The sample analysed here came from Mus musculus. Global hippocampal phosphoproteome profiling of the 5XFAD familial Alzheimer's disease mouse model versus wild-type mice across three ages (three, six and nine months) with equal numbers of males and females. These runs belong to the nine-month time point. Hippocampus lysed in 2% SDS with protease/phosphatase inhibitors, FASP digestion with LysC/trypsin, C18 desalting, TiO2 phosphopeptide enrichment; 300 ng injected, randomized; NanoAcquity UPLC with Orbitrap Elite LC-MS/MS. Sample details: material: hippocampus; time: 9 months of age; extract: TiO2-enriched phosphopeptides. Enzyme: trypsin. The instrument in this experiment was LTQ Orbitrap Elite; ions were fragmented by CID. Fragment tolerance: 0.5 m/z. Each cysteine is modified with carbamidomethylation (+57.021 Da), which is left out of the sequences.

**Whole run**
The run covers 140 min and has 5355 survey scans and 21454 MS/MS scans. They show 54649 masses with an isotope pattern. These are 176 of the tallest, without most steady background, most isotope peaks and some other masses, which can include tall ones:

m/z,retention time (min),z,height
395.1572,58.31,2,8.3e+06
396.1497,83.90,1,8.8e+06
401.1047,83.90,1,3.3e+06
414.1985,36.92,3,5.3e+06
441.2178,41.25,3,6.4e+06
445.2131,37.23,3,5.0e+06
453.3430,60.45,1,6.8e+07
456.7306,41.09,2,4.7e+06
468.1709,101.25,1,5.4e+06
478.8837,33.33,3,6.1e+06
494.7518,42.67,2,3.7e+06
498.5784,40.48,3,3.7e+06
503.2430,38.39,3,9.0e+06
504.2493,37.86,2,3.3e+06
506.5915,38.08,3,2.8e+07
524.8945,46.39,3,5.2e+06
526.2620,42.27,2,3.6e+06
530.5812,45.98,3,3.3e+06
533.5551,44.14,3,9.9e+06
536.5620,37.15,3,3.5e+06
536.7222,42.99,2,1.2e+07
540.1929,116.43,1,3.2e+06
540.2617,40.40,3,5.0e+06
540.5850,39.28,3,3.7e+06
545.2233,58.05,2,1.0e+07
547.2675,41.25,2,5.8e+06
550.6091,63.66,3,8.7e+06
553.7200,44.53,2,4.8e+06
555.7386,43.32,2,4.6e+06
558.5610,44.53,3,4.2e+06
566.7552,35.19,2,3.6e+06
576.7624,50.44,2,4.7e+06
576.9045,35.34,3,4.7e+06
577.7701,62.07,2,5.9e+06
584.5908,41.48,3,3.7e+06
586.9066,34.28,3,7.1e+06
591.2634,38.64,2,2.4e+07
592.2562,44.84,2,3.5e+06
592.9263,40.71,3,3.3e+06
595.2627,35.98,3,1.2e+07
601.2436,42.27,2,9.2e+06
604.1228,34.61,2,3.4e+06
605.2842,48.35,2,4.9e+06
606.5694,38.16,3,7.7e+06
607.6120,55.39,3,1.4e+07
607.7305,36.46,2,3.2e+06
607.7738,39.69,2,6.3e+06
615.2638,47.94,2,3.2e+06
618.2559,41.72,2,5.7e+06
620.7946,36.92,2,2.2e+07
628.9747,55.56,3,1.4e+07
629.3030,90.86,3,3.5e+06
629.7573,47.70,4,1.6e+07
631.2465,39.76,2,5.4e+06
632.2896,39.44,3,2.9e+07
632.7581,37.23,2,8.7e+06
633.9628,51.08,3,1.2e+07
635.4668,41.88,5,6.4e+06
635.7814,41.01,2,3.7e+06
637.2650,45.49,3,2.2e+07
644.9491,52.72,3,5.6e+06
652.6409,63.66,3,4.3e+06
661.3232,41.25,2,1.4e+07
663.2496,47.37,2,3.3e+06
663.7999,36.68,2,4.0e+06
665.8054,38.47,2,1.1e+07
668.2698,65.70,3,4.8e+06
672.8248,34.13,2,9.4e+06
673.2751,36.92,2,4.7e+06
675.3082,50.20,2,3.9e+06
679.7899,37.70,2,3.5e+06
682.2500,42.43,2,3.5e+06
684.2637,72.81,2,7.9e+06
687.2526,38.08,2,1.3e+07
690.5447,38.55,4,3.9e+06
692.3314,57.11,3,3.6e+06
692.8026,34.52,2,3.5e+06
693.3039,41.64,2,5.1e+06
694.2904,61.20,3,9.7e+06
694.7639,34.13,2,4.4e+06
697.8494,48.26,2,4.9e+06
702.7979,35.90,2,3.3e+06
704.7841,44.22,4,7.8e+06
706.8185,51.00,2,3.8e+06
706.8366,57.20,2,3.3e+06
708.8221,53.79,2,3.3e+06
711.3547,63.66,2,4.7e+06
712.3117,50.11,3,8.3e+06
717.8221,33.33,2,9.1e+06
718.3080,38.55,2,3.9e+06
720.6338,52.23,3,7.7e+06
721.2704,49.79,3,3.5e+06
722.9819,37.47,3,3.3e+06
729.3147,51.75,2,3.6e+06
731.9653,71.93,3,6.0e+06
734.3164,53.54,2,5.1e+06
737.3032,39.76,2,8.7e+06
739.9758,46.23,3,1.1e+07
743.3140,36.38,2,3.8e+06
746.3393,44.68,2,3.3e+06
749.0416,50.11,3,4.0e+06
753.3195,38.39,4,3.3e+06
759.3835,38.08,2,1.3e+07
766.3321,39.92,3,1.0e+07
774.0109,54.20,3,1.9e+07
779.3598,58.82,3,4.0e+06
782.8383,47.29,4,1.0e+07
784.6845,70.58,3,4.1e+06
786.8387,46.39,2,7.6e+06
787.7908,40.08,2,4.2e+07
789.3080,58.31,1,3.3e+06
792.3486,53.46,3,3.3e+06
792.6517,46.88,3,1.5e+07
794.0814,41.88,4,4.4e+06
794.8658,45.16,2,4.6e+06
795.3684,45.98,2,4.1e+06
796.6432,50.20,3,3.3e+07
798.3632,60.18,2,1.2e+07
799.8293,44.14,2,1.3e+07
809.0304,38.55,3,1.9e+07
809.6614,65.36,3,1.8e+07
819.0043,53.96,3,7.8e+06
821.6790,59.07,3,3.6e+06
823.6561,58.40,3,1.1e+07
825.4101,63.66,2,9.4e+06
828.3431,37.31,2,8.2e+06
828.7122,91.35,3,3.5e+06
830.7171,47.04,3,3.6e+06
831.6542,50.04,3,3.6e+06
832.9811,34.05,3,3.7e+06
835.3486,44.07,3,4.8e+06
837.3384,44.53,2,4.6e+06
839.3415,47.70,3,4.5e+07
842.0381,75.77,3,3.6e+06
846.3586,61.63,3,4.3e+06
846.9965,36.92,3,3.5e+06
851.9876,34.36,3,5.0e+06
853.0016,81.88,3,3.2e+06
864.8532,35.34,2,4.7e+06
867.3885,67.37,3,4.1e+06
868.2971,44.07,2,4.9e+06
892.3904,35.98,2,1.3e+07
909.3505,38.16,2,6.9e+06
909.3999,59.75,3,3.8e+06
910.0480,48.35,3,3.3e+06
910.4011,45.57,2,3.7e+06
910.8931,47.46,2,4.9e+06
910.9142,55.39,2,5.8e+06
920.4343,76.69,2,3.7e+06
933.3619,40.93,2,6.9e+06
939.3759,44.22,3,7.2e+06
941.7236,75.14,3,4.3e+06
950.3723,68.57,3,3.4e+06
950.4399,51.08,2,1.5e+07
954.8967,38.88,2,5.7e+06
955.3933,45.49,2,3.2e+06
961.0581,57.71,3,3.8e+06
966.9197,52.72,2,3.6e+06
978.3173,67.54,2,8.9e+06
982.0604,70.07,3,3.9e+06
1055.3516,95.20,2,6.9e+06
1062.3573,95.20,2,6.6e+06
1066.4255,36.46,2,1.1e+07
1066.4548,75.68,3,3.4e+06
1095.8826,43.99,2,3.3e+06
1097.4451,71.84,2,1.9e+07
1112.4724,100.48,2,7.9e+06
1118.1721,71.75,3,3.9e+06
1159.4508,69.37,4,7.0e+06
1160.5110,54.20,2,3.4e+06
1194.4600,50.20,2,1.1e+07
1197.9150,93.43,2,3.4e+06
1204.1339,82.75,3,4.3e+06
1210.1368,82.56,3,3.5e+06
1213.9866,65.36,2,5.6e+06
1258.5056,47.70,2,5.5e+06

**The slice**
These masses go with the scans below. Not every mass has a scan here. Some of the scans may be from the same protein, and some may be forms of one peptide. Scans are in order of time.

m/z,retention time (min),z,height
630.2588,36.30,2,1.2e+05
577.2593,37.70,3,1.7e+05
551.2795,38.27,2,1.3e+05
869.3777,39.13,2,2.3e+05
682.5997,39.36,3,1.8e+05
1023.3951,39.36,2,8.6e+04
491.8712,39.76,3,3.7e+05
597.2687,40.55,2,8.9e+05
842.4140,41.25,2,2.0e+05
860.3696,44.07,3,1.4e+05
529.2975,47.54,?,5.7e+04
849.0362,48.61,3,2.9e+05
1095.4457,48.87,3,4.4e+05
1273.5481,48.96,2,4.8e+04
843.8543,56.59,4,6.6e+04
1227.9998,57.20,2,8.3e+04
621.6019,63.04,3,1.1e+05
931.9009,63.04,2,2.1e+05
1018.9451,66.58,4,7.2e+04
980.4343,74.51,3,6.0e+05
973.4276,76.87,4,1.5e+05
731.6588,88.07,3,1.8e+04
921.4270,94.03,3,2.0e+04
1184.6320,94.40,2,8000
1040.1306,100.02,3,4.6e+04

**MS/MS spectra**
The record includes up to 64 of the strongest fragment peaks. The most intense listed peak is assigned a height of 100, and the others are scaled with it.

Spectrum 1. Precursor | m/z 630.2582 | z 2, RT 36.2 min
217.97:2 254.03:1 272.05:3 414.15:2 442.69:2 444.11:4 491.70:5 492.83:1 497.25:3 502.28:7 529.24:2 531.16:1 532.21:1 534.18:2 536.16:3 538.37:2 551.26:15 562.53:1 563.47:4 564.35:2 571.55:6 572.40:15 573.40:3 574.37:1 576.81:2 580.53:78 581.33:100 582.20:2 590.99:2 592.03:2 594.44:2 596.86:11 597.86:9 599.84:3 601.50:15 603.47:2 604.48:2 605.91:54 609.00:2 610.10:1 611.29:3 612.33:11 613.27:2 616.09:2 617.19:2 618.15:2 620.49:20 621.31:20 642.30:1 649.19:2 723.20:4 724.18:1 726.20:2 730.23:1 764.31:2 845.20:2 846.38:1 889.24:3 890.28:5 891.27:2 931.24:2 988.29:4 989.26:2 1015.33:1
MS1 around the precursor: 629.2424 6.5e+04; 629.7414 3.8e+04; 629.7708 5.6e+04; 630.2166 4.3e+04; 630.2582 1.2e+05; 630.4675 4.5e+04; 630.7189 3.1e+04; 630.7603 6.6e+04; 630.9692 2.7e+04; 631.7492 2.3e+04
Sequences that fit:
1) ASLGS(+79.97)DDSTQAK: confident
Source protein: Adenylate cyclase type 9 (Adcy9, P51830)
Identified fragments: precursor-98^2+ (581.33), precursor-18^2+ (621.31), y10^2+ (551.26), y10-98^2+ (502.28), y9-98 (890.28), y9 (988.29), b6 (611.29), b3 (272.05), y5 (534.18), y6 (649.19), y9-98 isotope (891.27), y9 isotope (989.26), b11-98 (1015.33)

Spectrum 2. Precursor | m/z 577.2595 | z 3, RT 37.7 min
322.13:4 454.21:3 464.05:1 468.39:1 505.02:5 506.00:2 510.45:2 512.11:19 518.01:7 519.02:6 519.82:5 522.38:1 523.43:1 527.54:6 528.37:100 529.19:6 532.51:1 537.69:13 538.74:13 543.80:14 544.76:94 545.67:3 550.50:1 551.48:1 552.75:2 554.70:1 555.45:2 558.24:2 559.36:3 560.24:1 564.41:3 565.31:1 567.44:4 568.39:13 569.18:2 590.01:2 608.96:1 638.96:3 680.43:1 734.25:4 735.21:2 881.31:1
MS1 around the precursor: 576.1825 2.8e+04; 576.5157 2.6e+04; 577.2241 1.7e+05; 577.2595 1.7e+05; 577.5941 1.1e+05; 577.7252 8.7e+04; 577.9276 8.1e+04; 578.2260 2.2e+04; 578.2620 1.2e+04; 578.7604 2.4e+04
Sequences that fit: unassigned

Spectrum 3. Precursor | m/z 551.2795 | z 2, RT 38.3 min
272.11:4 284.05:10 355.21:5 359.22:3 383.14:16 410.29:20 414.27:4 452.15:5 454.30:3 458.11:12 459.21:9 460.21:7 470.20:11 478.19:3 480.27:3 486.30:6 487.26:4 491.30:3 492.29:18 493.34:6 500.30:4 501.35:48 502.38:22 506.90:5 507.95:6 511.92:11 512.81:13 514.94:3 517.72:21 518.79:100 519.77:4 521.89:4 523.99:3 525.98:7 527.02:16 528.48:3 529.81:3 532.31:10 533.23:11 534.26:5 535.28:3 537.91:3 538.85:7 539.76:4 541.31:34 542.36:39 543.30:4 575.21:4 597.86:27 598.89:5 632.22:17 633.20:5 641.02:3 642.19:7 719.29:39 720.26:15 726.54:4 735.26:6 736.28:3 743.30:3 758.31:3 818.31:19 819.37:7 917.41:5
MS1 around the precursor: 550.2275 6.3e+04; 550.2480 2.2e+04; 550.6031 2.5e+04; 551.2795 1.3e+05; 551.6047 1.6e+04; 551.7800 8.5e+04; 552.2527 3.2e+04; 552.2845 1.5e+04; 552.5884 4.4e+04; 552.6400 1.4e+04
Sequences that fit:
1) SPVVSGDTSPR: confident
Source protein: Microtubule-associated protein tau (Mapt, P10637)
Identified fragments: y7 (719.29), precursor-18^2+ (542.36), y8 (818.31), y6 (632.22), b4 (383.14), y7 isotope (720.26), b5 (470.20), b3 (284.05), y4 (460.21), y8 isotope (819.37), b7 (642.19), b5-18 (452.15), y9 (917.41), y6 isotope (633.20), a4 (355.21), y2 (272.11), y5 (575.21), y3 (359.22), b8 (743.30)

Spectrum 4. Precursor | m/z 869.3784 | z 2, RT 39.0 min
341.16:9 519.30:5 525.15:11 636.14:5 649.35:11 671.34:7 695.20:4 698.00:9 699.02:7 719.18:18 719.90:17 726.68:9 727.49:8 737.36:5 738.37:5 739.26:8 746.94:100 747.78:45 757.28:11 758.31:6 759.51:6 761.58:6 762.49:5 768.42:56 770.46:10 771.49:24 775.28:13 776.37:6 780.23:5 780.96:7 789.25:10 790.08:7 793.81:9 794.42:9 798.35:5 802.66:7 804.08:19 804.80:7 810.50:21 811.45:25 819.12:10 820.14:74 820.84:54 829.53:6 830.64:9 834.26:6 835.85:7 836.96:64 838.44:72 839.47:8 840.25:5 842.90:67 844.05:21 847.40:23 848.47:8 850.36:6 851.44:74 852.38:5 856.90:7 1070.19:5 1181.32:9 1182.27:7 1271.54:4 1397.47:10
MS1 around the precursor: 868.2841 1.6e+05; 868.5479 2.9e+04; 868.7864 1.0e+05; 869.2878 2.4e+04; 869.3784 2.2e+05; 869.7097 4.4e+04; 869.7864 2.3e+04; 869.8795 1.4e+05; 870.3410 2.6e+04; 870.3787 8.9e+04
Sequences that fit:
1) TTPS(+79.97)PKTPPGS(+79.97)GEPPK: tentative
2) TTPS(+79.97)PKT(+79.97)PPGSGEPPK: doubtful
3) TTPSPKT(+79.97)PPGS(+79.97)GEPPK: doubtful
Source protein: Microtubule-associated protein tau (Mapt, P10637)
Identified fragments for the leading candidate: precursor-98^2+ (820.14), y14^2+ (768.42), y9-98 (847.40), y13^2+ (719.90), b7-18 (775.28), b13 (1397.47), y15^2+ (819.12), y3 (341.16), y12 (1271.54), b7-98 (695.20)

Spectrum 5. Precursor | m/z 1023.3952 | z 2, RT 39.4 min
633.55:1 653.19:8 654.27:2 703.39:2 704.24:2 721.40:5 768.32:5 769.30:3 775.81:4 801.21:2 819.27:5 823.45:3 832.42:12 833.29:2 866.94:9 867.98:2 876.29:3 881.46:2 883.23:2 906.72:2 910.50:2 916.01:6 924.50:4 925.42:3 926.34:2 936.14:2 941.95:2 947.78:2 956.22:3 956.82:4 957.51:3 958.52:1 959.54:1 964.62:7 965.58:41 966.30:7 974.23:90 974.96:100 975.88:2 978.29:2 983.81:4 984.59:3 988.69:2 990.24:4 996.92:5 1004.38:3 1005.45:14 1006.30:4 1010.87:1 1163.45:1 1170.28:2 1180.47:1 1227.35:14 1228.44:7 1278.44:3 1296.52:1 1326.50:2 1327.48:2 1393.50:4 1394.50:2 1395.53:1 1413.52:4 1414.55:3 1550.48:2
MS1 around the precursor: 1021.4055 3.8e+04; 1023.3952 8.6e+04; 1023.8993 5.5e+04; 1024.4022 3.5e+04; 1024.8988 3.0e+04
Sequences that fit:
1) SQS(+79.97)LHSVGGTEDDSSCGSR: fairly confident
2) S(+79.97)QSLHSVGGTEDDSSCGSR: doubtful
Source protein: Neuronal tyrosine-phosphorylated phosphoinositide-3-kinase adapter 2 (Nyap2, Q8BM65)
Identified fragments for the leading candidate: precursor-98^2+ (974.23), y12 (1227.35), y16^2+ (832.42), y17-98^2+ (866.94), y6 (653.19), y12 isotope (1228.44), b7 (819.27), b7-98 (721.40), y7 (768.32), y14 (1413.52), b13 (1393.50), y14 isotope (1414.55), b12 (1278.44), b8 (876.29), y7 isotope (769.30), y13 (1326.50), b13 isotope (1394.50), y6 isotope (654.27), y8 (883.23), y13 isotope (1327.48), b12-98 (1180.47), b11 (1163.45)

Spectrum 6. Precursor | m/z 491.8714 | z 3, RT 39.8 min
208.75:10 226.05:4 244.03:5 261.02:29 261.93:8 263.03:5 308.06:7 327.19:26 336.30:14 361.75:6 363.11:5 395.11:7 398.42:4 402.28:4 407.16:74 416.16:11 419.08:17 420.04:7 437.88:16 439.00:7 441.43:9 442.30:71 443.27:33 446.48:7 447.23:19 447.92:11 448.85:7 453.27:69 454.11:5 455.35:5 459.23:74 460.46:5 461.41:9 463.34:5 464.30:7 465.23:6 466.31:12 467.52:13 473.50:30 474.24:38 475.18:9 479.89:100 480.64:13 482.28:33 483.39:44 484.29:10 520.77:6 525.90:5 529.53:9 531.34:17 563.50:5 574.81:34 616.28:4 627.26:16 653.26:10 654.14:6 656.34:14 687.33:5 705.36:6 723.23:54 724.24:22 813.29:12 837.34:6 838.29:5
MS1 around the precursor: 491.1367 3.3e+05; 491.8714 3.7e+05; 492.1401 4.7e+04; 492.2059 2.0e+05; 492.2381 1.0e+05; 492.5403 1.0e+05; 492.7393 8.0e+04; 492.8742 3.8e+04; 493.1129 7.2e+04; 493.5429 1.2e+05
Sequences that fit:
1) SGYSSPGSPGT(+79.97)PGSR: leaning
2) SGYSSPGS(+79.97)PGTPGSR: doubtful
Source protein: Microtubule-associated protein tau (Mapt, P10637)
Identified fragments for the leading candidate: precursor-98^3+ (459.23), b8 (723.23), b5 (482.28), y7-98^2+ (327.19), b8 isotope (724.24), y11-18^2+ (531.34), y13-18^2+ (656.34), y4 (416.16), y10-98^2+ or y9^2+ (447.92), y7-98 (653.26), y4^2+ (208.75), b12-98^2+ or b11^2+ (529.53), b3 (308.06), b4 (395.11), y13-98^2+ (616.28)

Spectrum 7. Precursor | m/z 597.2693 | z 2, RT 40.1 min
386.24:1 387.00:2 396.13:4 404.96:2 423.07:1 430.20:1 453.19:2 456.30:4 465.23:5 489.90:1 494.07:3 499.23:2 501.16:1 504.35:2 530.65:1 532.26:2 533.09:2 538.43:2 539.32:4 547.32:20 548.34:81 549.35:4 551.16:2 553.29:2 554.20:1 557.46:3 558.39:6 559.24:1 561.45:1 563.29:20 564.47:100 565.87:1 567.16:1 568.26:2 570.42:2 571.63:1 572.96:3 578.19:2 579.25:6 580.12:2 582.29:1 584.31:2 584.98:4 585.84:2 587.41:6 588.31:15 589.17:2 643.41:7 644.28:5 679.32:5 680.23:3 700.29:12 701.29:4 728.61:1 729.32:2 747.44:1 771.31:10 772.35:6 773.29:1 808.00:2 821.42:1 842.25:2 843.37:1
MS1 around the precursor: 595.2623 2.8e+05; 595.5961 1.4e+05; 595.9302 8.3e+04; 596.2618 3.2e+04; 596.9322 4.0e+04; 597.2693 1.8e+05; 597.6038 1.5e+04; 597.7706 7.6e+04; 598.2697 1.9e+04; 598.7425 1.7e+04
Sequences that fit:
1) S(+79.97)PSAAGPSGGGLR: fairly confident
2) SPS(+79.97)AAGPSGGGLR: doubtful
Source protein: Sphingosine 1-phosphate receptor 5 (S1pr5, Q91X56)
Identified fragments for the leading candidate: precursor-98^2+ (548.34), precursor-18^2+ (588.31), y8 (700.29), y9 (771.31), y7 (643.41), y9 isotope (772.35), b5-98 (396.13), y8 isotope (701.29), b5 (494.07), b4-18 (404.96), y10 (842.25), b6-98 (453.19), b6-18 (533.09), b6 (551.16), y10 isotope (843.37)

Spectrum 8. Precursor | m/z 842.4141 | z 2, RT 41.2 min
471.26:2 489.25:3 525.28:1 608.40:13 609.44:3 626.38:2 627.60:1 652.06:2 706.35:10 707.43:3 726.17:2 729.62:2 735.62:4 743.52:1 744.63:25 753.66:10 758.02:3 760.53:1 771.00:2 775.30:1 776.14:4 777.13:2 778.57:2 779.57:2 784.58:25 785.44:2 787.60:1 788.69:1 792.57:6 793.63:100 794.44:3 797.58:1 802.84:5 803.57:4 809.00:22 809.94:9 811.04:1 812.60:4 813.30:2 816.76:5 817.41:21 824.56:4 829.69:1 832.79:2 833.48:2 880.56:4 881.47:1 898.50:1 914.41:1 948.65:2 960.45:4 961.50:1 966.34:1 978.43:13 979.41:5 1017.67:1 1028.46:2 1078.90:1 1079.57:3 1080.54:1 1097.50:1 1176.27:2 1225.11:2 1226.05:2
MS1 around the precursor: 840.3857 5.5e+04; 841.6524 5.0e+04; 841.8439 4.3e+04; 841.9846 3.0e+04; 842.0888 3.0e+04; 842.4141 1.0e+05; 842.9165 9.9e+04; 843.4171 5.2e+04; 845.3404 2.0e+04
Sequences that fit:
1) VAVVRT(+79.97)PPKS(+79.97)PSASK: leaning
2) VAVVRT(+79.97)PPKSPSAS(+79.97)K: doubtful
3) VAVVRT(+79.97)PPKSPS(+79.97)ASK: doubtful
Source protein: Microtubule-associated protein tau (Mapt, P10637)
Identified fragments for the leading candidate: precursor-98^2+ (793.63), y7 (784.58), b6-98 (608.40), y9 (978.43), b6 (706.35), y9 isotope (979.41), y9-18 (960.45), b7 (803.57), y9-98 (880.56), b6 isotope (707.43), y5 (489.25), precursor-18^2+ (833.48), y5-18 (471.26)

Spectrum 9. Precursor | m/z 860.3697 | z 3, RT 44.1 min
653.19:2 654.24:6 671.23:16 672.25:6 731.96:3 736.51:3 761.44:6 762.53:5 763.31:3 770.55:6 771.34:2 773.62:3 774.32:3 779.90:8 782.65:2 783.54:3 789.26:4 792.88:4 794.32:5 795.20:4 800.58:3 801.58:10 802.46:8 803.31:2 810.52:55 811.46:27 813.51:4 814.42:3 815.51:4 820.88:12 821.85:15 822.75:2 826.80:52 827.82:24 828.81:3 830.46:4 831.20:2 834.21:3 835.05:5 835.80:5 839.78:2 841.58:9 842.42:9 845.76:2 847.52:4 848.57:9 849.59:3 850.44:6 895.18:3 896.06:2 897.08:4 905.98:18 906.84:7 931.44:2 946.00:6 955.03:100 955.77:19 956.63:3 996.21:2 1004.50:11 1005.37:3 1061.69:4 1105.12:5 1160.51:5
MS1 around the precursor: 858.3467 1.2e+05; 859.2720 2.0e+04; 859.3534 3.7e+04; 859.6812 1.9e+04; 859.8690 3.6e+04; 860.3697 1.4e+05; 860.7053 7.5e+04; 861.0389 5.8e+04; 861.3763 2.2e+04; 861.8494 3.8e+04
Sequences that fit:
1) LEQSNVPEGPGS(+79.97)GTGDESSGPRGER: doubtful
2) LEQSNVPEGPGSGTGDESS(+79.97)GPRGER: doubtful
3) LEQSNVPEGPGSGTGDES(+79.97)SGPRGER: doubtful
4) LEQSNVPEGPGSGT(+79.97)GDESSGPRGER: doubtful
Source protein: Spectrin beta chain (Sptbn2, Q68FG2)
Identified fragments for the leading candidate: y19^2+ or b19^2+ (955.03), y20-98^2+ (955.77), b19-98^2+ or y19-98^2+ (905.98), y6 or b6 (671.23), y20^2+ (1004.50)

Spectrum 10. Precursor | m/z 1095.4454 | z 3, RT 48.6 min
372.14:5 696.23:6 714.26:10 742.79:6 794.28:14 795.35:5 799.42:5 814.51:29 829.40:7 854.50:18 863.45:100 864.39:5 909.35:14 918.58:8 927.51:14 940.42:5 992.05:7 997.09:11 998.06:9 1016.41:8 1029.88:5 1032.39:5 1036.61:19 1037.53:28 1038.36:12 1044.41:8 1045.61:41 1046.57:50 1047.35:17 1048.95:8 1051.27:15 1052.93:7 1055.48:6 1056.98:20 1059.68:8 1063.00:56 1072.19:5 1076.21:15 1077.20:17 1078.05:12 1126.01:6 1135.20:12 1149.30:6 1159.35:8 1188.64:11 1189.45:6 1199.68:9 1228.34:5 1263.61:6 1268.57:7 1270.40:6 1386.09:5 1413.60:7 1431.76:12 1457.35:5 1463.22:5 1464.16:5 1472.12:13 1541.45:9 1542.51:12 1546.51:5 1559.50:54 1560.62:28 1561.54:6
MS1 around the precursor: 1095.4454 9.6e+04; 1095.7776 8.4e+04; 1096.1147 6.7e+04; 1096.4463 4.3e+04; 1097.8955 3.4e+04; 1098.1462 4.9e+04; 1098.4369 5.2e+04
Sequences that fit:
1) ELVGDTGSQEGDNEQPSGSETEEDPSAS(+79.97)PQK: fairly confident
2) ELVGDTGSQEGDNEQPSGSETEEDPS(+79.97)ASPQK: doubtful
Source protein: Small integral membrane protein 13 (Smim13, E9Q942)
Identified fragments for the leading candidate: y16^2+ (863.45), precursor-98^3+ (1063.00), b15 (1559.50), y16-98^2+ or y15^2+ (814.51), b15 isotope (1560.62), y16-18^2+ (854.50), y8 (909.35), y7 (794.28), y17^2+ (927.51), y28^2+ (1472.12), y21^2+ (1135.20), b14 (1431.76), b23^2+ or b12 (1188.64), y14 (1541.45), y22^2+ (1199.68), b10 (1016.41), y19^2+ (1048.95), b21^2+ (1059.68), b14-18 (1413.60), y18^2+ (992.05), y11 (1268.57), b11-18 (1055.48), y23^2+ (1263.61), y21-18^2+ (1126.01), y7-98 (696.23), y13^2+ (742.79), y3 (372.14), y28-18^2+ (1463.22), y26^2+ (1386.09), y9-98 (940.42), y7 isotope (795.35)

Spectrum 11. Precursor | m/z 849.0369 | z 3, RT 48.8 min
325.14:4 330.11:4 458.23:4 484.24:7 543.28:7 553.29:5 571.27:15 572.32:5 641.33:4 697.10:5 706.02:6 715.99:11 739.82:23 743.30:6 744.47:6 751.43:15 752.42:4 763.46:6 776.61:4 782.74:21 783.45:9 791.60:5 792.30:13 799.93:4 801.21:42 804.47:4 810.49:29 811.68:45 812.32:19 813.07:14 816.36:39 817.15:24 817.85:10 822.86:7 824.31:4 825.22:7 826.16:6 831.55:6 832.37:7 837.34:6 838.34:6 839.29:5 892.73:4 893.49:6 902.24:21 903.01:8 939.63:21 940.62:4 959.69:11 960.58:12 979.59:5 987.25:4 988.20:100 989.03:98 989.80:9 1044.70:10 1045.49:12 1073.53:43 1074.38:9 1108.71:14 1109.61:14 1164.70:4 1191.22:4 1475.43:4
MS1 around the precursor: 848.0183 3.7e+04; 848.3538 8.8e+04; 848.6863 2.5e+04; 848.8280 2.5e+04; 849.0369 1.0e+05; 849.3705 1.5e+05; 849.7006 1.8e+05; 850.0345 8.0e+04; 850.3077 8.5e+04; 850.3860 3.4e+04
Sequences that fit:
1) AEEAGIGDT(+79.97)PNQEDQAAGHVTQAR: fairly confident
Source protein: a variant or close relative of Microtubule-associated protein tau (Mapt, P10637)
Identified fragments: y18^2+ (988.20), y15^2+ (811.68), precursor-98^3+ (816.36), y16^2+ (902.24), y22^3+ (782.74), b6 (571.27), y7-17 (751.43), y21^2+ (1108.71), y20^3+ (715.99), y17^2+ (959.69), y19^2+ (1044.70), a6 (543.28), b8 (743.30), y13^2+ (706.02), b6-18 (553.29), b6 isotope (572.32), y7-17 isotope (752.42), b20-98^2+ (987.25), b3 (330.11)

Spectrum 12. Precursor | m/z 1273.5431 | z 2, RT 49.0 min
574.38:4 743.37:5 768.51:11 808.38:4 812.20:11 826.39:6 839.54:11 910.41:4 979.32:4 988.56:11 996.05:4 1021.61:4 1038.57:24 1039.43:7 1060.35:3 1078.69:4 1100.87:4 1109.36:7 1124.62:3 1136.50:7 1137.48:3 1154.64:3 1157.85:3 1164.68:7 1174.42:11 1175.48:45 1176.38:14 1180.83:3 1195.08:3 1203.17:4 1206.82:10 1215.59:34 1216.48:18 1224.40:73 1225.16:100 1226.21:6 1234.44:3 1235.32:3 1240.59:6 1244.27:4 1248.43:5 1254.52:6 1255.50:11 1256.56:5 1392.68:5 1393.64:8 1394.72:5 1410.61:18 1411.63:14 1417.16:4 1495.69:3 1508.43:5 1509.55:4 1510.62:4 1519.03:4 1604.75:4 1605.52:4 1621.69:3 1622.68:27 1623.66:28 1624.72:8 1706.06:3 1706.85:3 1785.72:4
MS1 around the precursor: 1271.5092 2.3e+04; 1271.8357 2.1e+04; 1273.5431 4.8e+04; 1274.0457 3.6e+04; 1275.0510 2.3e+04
Sequences that fit:
1) AEEAGIGDT(+79.97)PN(+0.98)QEDQAAGHVTQAR: leaning
2) AEEAGIGDT(+79.97)PNQ(+0.98)EDQAAGHVTQAR: doubtful
Source protein: a variant or close relative of Microtubule-associated protein tau (Mapt, P10637)
Identified fragments for the leading candidate: precursor-98^2+ (1224.40), y15 isotope (1623.66), y15 (1622.68), y10 or b11-98 (1038.57), b14-98 (1410.61), b14-98 isotope (1411.63), y15^2+ (812.20), y18^2+ (988.56), y8 (839.54), y7 (768.51), b13 (1393.64), b11 (1136.50), b9-98 (826.39), y13-18 (1392.68), b13 isotope (1394.72), b8 (743.37), y15-18 (1604.75), y19-98^2+ (996.05), y5 (574.38), b11 isotope (1137.48), y22-98^2+ (1124.62)

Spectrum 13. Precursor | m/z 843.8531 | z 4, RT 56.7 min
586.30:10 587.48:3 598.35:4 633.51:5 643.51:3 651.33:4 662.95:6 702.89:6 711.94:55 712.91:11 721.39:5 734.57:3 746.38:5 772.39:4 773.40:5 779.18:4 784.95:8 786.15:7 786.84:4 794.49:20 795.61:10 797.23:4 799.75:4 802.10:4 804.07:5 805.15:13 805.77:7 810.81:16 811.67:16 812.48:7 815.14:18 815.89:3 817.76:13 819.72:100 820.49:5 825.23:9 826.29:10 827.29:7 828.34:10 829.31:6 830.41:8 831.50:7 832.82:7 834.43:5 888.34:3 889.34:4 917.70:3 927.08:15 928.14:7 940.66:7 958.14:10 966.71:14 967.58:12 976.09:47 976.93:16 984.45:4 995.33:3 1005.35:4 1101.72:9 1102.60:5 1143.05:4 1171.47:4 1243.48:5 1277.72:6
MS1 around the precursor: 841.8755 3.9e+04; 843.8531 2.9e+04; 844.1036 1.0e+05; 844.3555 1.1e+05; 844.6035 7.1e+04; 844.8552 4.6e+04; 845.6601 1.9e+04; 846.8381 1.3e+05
Sequences that fit:
1) SSTEARPGTSTAGT(+79.97)PDGPEAPPGPDAS(+79.97)PDASFGK: tentative
2) SSTEARPGTS(+79.97)TAGTPDGPEAPPGPDAS(+79.97)PDASFGK: doubtful
3) SSTEARPGTST(+79.97)AGTPDGPEAPPGPDAS(+79.97)PDASFGK: doubtful
4) SSTEARPGT(+79.97)STAGTPDGPEAPPGPDAS(+79.97)PDASFGK: doubtful
Source protein: Membrane-associated phosphatidylinositol transfer protein 1 (Pitpnm1, O35954), if the peptide is right
Identified fragments for the leading candidate: precursor-98^4+ (819.72), y14^2+ (711.94), b20^2+ (976.09), y17-98^2+ or y16^2+ (811.67), b20-98^2+ (927.08), y29^3+ or b20-18^2+ (966.71), y11^2+ (586.30), b23^2+ (1101.72), b27-98^2+ (1277.72), y7 (721.39), y11 (1171.47), y8 (888.34)

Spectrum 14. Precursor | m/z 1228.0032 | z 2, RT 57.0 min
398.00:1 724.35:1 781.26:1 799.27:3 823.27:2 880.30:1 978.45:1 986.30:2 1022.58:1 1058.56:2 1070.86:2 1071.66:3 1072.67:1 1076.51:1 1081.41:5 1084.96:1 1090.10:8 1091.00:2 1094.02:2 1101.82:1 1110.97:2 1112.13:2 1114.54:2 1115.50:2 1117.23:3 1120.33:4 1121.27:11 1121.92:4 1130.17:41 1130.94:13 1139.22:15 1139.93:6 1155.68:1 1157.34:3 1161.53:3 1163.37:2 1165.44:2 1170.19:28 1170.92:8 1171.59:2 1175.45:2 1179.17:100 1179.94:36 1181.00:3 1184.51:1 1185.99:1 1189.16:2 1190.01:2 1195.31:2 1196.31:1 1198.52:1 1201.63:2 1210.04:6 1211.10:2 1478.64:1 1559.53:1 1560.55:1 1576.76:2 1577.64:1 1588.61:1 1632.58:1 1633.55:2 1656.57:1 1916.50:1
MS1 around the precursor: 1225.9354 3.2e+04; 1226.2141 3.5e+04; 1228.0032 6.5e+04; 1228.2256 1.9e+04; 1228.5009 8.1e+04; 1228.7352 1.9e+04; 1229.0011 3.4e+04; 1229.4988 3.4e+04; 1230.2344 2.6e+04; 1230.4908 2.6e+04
Sequences that fit:
1) TDHGAEIVYKS(+79.97)PVVS(+79.97)GDTS(+79.97)PR: tentative
2) TDHGAEIVYKS(+79.97)PVVSGDT(+79.97)S(+79.97)PR: doubtful
3) TDHGAEIVYKS(+79.97)PVVS(+79.97)GDT(+79.97)SPR: doubtful
Source protein: Microtubule-associated protein tau (Mapt, P10637), if the peptide is right
Identified fragments for the leading candidate: precursor-98^2+ (1179.17), y19^2+ (1120.33), y10-17 (1157.34), y19-98^2+ (1070.86), b9 (986.30), y10-98 (1076.51), y7-98 (781.26), y8-98 (880.30)

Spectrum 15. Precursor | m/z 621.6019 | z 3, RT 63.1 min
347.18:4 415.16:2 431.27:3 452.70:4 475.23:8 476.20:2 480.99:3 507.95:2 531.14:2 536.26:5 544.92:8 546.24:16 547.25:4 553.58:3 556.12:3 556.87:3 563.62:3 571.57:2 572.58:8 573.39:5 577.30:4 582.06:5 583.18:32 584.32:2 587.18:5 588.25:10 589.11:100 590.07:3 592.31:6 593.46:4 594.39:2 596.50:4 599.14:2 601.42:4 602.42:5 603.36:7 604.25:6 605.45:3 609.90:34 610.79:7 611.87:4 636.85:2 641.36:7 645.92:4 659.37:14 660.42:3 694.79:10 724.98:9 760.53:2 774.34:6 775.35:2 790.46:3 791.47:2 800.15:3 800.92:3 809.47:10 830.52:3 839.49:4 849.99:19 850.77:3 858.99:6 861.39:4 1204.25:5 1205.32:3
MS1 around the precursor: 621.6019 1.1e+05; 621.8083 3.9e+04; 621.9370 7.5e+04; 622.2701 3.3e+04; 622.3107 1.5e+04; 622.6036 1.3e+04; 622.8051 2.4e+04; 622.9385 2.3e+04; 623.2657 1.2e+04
Sequences that fit:
1) GQGTAS(+79.97)PGS(+79.97)VSDLAQTVK: fairly confident
Source protein: Adenylate cyclase type 9 (Adcy9, P51830)
Identified fragments: precursor-98^3+ (589.11), b13-98^2+ (609.90), b17-18^2+ (849.99), y5 (546.24), y6 (659.37), b14^2+ (694.79), b16^2+ (809.47), y13^2+ (724.98), y4 (475.23), y7 (774.34), y12-98^2+ (592.31), b12 (1204.25), b6 (582.06), y5 isotope (547.25), y16^2+ (839.49), y8 (861.39), y3 (347.18), y16-98^2+ (790.46), b12 isotope (1205.32), y6 isotope (660.42), y7 isotope (775.35), b5 (415.16), y4 isotope (476.20)

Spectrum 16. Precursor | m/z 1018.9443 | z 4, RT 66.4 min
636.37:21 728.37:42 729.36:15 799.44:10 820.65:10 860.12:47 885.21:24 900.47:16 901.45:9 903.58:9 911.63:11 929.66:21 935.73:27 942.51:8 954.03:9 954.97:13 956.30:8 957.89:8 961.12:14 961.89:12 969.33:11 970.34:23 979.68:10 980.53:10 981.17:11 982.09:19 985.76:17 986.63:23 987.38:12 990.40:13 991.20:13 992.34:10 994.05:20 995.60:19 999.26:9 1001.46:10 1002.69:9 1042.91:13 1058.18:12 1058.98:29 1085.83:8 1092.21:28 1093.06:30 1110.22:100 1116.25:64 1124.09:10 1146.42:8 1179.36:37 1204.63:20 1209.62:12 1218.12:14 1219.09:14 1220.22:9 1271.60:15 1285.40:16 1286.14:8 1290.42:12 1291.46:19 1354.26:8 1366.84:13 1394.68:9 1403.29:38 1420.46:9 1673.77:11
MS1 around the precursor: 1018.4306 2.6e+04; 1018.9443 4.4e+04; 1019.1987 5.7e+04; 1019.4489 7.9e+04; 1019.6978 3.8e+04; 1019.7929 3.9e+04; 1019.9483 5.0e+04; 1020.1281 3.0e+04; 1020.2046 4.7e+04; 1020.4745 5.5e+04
Sequences that fit:
1) ESPPQPPADDGAEEPGSETSDAKST(+79.97)PTAEDVTAPLVDER: tentative
2) ESPPQPPADDGAEEPGSETSDAKS(+79.97)TPTAEDVTAPLVDER: doubtful
3) ESPPQPPADDGAEEPGSETSDAKSTPTAEDVT(+79.97)APLVDER: doubtful
4) ESPPQPPADDGAEEPGSETSDAKSTPT(+79.97)AEDVTAPLVDER: doubtful
Source protein: Microtubule-associated protein tau (Mapt, P10637)
Identified fragments for the leading candidate: y6 (728.37), y21-98^2+ (1093.06), y25^3+ (885.21), b6 (636.37), b13 (1291.46), y8 (900.47), y6 isotope (729.36), b28-98^2+ (1366.84), y17^2+ (954.97), y18^2+ or b20^2+ (990.40), y7 (799.44), b14 (1420.46), y8 isotope (901.45), y19-98^2+ or y9 (999.26), y37^3+ (1286.14)

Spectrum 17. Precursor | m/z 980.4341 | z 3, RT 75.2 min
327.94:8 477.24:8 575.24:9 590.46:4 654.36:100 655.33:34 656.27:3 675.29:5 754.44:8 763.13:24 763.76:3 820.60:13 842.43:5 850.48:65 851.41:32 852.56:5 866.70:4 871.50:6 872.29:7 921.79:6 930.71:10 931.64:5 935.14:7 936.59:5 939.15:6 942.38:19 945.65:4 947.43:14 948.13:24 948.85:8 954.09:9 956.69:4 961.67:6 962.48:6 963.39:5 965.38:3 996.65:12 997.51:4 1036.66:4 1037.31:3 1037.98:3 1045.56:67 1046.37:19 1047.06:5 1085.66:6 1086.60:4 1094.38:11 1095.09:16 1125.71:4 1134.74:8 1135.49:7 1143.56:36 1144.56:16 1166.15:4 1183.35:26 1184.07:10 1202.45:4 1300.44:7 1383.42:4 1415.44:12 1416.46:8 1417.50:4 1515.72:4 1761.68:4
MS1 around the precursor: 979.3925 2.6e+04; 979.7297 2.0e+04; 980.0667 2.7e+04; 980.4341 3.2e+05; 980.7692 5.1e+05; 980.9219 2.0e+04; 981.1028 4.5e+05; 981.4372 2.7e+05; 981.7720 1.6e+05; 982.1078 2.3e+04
Sequences that fit:
1) TYET(+79.97)PPPS(+79.97)PGLDPTFSNQPVPPDAVR: tentative
2) T(+79.97)YETPPPS(+79.97)PGLDPTFSNQPVPPDAVR: doubtful
3) TY(+79.97)ETPPPS(+79.97)PGLDPTFSNQPVPPDAVR: doubtful
Source protein: MAGUK p55 subfamily member 2 (Mpp2, Q9WV34)
Identified fragments for the leading candidate: y6 (654.36), b18^2+ (1045.56), y8 (850.48), b20^2+ (1143.56), y6 isotope (655.33), y8 isotope (851.41), y22^2+ (1183.35), y14^2+ (763.13), precursor-98^3+ (948.13), y15^2+ (820.60), b18-98^2+ (996.65), b12 (1415.44), b19^2+ or b20-98^2+ (1094.38), b4 (575.24), y18^2+ (954.09), y21^2+ or b20-18^2+ (1134.74), b12 isotope (1416.46), b4-98 (477.24), b11 (1300.44), b25^2+ (1383.42), y11^2+ (590.46), b14-98 (1515.72), b11-98 (1202.45), y21-18^2+ (1125.71)

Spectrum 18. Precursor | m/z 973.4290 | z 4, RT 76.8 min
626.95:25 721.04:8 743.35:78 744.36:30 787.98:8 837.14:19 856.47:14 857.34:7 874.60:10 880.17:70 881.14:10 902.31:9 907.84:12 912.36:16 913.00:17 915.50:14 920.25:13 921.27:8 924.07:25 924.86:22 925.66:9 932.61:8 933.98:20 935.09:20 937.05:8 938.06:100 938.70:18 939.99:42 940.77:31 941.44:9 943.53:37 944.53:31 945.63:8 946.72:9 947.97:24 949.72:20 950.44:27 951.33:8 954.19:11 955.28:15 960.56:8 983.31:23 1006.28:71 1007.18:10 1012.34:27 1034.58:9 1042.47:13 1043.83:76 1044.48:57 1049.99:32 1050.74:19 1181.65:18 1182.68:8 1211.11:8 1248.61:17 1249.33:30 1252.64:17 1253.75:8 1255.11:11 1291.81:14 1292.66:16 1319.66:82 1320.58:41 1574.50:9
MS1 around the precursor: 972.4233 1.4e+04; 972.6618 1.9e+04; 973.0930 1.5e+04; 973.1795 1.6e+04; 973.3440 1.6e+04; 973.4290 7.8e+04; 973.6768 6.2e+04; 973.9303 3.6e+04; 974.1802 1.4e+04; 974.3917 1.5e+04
Sequences that fit: unassigned

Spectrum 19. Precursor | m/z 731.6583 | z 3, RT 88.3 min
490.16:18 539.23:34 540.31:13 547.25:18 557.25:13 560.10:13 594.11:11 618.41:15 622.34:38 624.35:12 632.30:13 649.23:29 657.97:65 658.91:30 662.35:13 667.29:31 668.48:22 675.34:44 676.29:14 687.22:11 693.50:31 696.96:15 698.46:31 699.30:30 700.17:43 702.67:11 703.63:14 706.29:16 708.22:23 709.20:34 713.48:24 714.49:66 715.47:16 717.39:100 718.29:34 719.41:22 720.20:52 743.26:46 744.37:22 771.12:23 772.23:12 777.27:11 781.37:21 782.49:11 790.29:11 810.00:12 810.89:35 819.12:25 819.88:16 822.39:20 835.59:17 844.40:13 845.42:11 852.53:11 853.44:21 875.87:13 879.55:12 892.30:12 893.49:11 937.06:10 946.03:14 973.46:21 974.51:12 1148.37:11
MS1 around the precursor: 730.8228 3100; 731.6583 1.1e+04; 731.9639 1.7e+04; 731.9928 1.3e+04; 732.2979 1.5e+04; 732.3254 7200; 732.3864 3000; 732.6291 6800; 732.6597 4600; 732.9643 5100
Sequences that fit:
1) SGS(+79.97)IVELLAGGGSSCS(+79.97)PVLSR: doubtful
2) S(+79.97)GSIVELLAGGGSSCS(+79.97)PVLSR: doubtful
3) S(+79.97)GSIVELLAGGGSSCSPVLS(+79.97)R: doubtful
4) SGS(+79.97)IVELLAGGGSSCSPVLS(+79.97)R: doubtful
Source protein: Huntingtin (Htt, P42859), if the peptide is right
Identified fragments for the leading candidate: y14^2+ (714.49), y13^2+ (657.97), y12^2+ (622.34), y15^2+ (771.12), b8-98 (781.37), y16^2+ (835.59), b8 (879.55), b9-98 (852.53), b8-98 isotope (782.49)

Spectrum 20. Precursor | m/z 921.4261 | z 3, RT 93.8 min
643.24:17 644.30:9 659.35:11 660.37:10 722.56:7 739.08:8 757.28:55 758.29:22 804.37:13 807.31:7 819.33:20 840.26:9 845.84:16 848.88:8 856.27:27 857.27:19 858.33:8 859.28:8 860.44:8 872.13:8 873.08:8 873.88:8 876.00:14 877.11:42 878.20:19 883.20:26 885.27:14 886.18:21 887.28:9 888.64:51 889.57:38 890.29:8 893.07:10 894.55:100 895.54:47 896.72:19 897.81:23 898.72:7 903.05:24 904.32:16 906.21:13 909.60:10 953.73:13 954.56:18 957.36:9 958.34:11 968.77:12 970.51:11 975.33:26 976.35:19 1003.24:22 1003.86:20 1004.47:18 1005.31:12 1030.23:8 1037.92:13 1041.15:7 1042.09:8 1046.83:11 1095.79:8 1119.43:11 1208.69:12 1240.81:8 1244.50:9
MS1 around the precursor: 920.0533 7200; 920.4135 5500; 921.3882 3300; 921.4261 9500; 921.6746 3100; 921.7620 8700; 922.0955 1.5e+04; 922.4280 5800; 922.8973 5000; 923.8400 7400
Sequences that fit:
1) S(+79.97)SGTASSVAFT(+79.97)PLQGLEIVNPQAAEK: doubtful
2) SS(+79.97)GTASSVAFT(+79.97)PLQGLEIVNPQAAEK: doubtful
3) SSGTAS(+79.97)SVAFT(+79.97)PLQGLEIVNPQAAEK: doubtful
4) SSGT(+79.97)ASSVAFT(+79.97)PLQGLEIVNPQAAEK: doubtful
Source protein: U4/U6 small nuclear ribonucleoprotein Prp31 (Prpf31, Q8CCF0), if the peptide is right
Identified fragments for the leading candidate: y16^2+ (894.55), y7 (757.28), precursor-98^3+ (888.64), y8 (856.27), b10 (975.33), y7 isotope (758.29), b10 isotope (976.35), y8 isotope (857.27), b19-98^2+ or y18-98^2+ (954.56), y6 (643.24), y15^2+ (804.37), b23^2+ (1208.69), y6 isotope (644.30), b17-98^2+ (848.88)

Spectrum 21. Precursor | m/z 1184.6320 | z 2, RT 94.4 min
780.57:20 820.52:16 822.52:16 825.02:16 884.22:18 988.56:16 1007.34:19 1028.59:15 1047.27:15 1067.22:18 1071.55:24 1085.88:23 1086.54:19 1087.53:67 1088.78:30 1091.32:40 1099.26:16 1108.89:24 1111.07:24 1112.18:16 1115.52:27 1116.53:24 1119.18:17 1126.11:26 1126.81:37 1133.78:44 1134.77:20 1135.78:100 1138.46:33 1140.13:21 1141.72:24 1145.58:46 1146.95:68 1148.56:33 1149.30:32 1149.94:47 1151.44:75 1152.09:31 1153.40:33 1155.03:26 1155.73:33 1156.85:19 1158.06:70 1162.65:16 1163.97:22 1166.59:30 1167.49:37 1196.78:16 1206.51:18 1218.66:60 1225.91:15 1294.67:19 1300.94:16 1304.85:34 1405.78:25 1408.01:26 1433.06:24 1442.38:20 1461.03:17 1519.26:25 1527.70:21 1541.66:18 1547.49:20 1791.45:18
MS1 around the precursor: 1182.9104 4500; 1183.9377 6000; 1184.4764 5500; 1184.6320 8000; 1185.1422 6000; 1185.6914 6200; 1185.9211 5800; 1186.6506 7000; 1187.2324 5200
Sequences that fit: none found

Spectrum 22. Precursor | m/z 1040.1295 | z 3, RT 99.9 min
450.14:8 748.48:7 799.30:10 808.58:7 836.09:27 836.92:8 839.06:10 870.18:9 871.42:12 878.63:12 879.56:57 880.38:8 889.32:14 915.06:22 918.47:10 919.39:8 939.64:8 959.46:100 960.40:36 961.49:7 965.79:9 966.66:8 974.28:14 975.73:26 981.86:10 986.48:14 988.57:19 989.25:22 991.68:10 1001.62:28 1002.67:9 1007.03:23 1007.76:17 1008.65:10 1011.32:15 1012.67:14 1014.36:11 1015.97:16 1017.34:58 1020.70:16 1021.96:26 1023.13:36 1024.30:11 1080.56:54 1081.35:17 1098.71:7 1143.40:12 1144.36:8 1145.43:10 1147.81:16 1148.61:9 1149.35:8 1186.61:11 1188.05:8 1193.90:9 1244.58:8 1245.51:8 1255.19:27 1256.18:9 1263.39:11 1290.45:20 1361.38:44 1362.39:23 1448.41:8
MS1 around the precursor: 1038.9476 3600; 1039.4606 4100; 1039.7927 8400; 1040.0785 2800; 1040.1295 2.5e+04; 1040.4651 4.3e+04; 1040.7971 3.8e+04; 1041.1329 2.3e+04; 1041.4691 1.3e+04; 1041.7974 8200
Sequences that fit:
1) WNS(+79.97)NDFIDAFASPTEVEGVPDPTVMATK: fairly confident
Source protein: Membrane-associated phosphatidylinositol transfer protein 1 (Pitpnm1, O35954)
Identified fragments: y9 (959.46), y17^2+ (879.56), b19^2+ (1080.56), b11 (1361.38), y9 isotope (960.40), y16^2+ (836.09), b18-18^2+ (1021.96), b11 isotope (1362.39), y18^2+ (915.06), b10 (1290.45), y19^2+ (988.57), precursor-98^3+ (1007.76), b8-98 (974.28), b9 (1143.40), b21^2+ (1186.61), b11-98 (1263.39), b18-98^2+ (981.86), b12 (1448.41), b9 isotope (1144.36), y4 or b3-18 (450.14), y12 (1244.58), y11-17 (1098.71)

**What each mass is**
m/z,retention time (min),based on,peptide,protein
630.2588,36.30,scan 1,ASLGS(+79.97)DDSTQAK,Adcy9
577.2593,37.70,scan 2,unassigned,-
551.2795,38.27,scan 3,SPVVSGDTSPR,Mapt
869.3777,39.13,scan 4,TTPS(+79.97)PKTPPGS(+79.97)GEPPK (site uncertain),Mapt
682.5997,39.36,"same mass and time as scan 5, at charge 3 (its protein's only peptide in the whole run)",SQS(+79.97)LHSVGGTEDDSSCGSR (site uncertain),Nyap2 (rests on one peptide)
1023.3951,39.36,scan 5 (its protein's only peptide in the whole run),SQS(+79.97)LHSVGGTEDDSSCGSR (site uncertain),Nyap2 (rests on one peptide)
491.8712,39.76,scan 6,SGYSSPGSPGT(+79.97)PGSR (site uncertain),Mapt
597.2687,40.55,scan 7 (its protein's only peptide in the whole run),S(+79.97)PSAAGPSGGGLR (site uncertain),S1pr5 (rests on one peptide)
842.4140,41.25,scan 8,VAVVRT(+79.97)PPKS(+79.97)PSASK (site uncertain),Mapt
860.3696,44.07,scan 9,LEQSNVPEGPGS(+79.97)GTGDESSGPRGER (site uncertain),Sptbn2
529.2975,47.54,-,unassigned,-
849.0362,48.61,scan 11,AEEAGIGDT(+79.97)PNQEDQAAGHVTQAR,a variant or close relative of Mapt
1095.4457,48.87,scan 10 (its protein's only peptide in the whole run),ELVGDTGSQEGDNEQPSGSETEEDPSAS(+79.97)PQK (site uncertain),Smim13 (rests on one peptide)
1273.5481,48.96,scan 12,AEEAGIGDT(+79.97)PN(+0.98)QEDQAAGHVTQAR (uncertain),a variant or close relative of Mapt
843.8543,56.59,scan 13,SSTEARPGTSTAGT(+79.97)PDGPEAPPGPDAS(+79.97)PDASFGK (only a guess),"Pitpnm1, if the peptide is right"
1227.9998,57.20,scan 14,TDHGAEIVYKS(+79.97)PVVS(+79.97)GDTS(+79.97)PR (only a guess),"Mapt, if the peptide is right"
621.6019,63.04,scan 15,GQGTAS(+79.97)PGS(+79.97)VSDLAQTVK,Adcy9
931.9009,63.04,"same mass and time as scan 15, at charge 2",GQGTAS(+79.97)PGS(+79.97)VSDLAQTVK,Adcy9
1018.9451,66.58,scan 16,ESPPQPPADDGAEEPGSETSDAKST(+79.97)PTAEDVTAPLVDER (site uncertain),Mapt
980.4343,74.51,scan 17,TYET(+79.97)PPPS(+79.97)PGLDPTFSNQPVPPDAVR (site uncertain),Mpp2
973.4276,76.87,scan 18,unassigned,-
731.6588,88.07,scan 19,SGS(+79.97)IVELLAGGGSSCS(+79.97)PVLSR (only a guess),"Htt, if the peptide is right"
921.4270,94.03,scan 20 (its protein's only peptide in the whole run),S(+79.97)SGTASSVAFT(+79.97)PLQGLEIVNPQAAEK (only a guess),"Prpf31, if the peptide is right (rests on one peptide)"
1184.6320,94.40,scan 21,unassigned,-
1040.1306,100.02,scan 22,WNS(+79.97)NDFIDAFASPTEVEGVPDPTVMATK,Pitpnm1

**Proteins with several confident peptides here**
- Scans 1 and 15: 2 peptides of Adenylate cyclase type 9 (Adcy9, P51830). These scans cover residues 605-622 and 1291-1302 of its 1353 residues.
- Scans 3, 4, 6, 8, 11, 12 and 16: 6 peptides of Microtubule-associated protein tau (Mapt, P10637) or of its close relatives. Scan 14 may belong here too.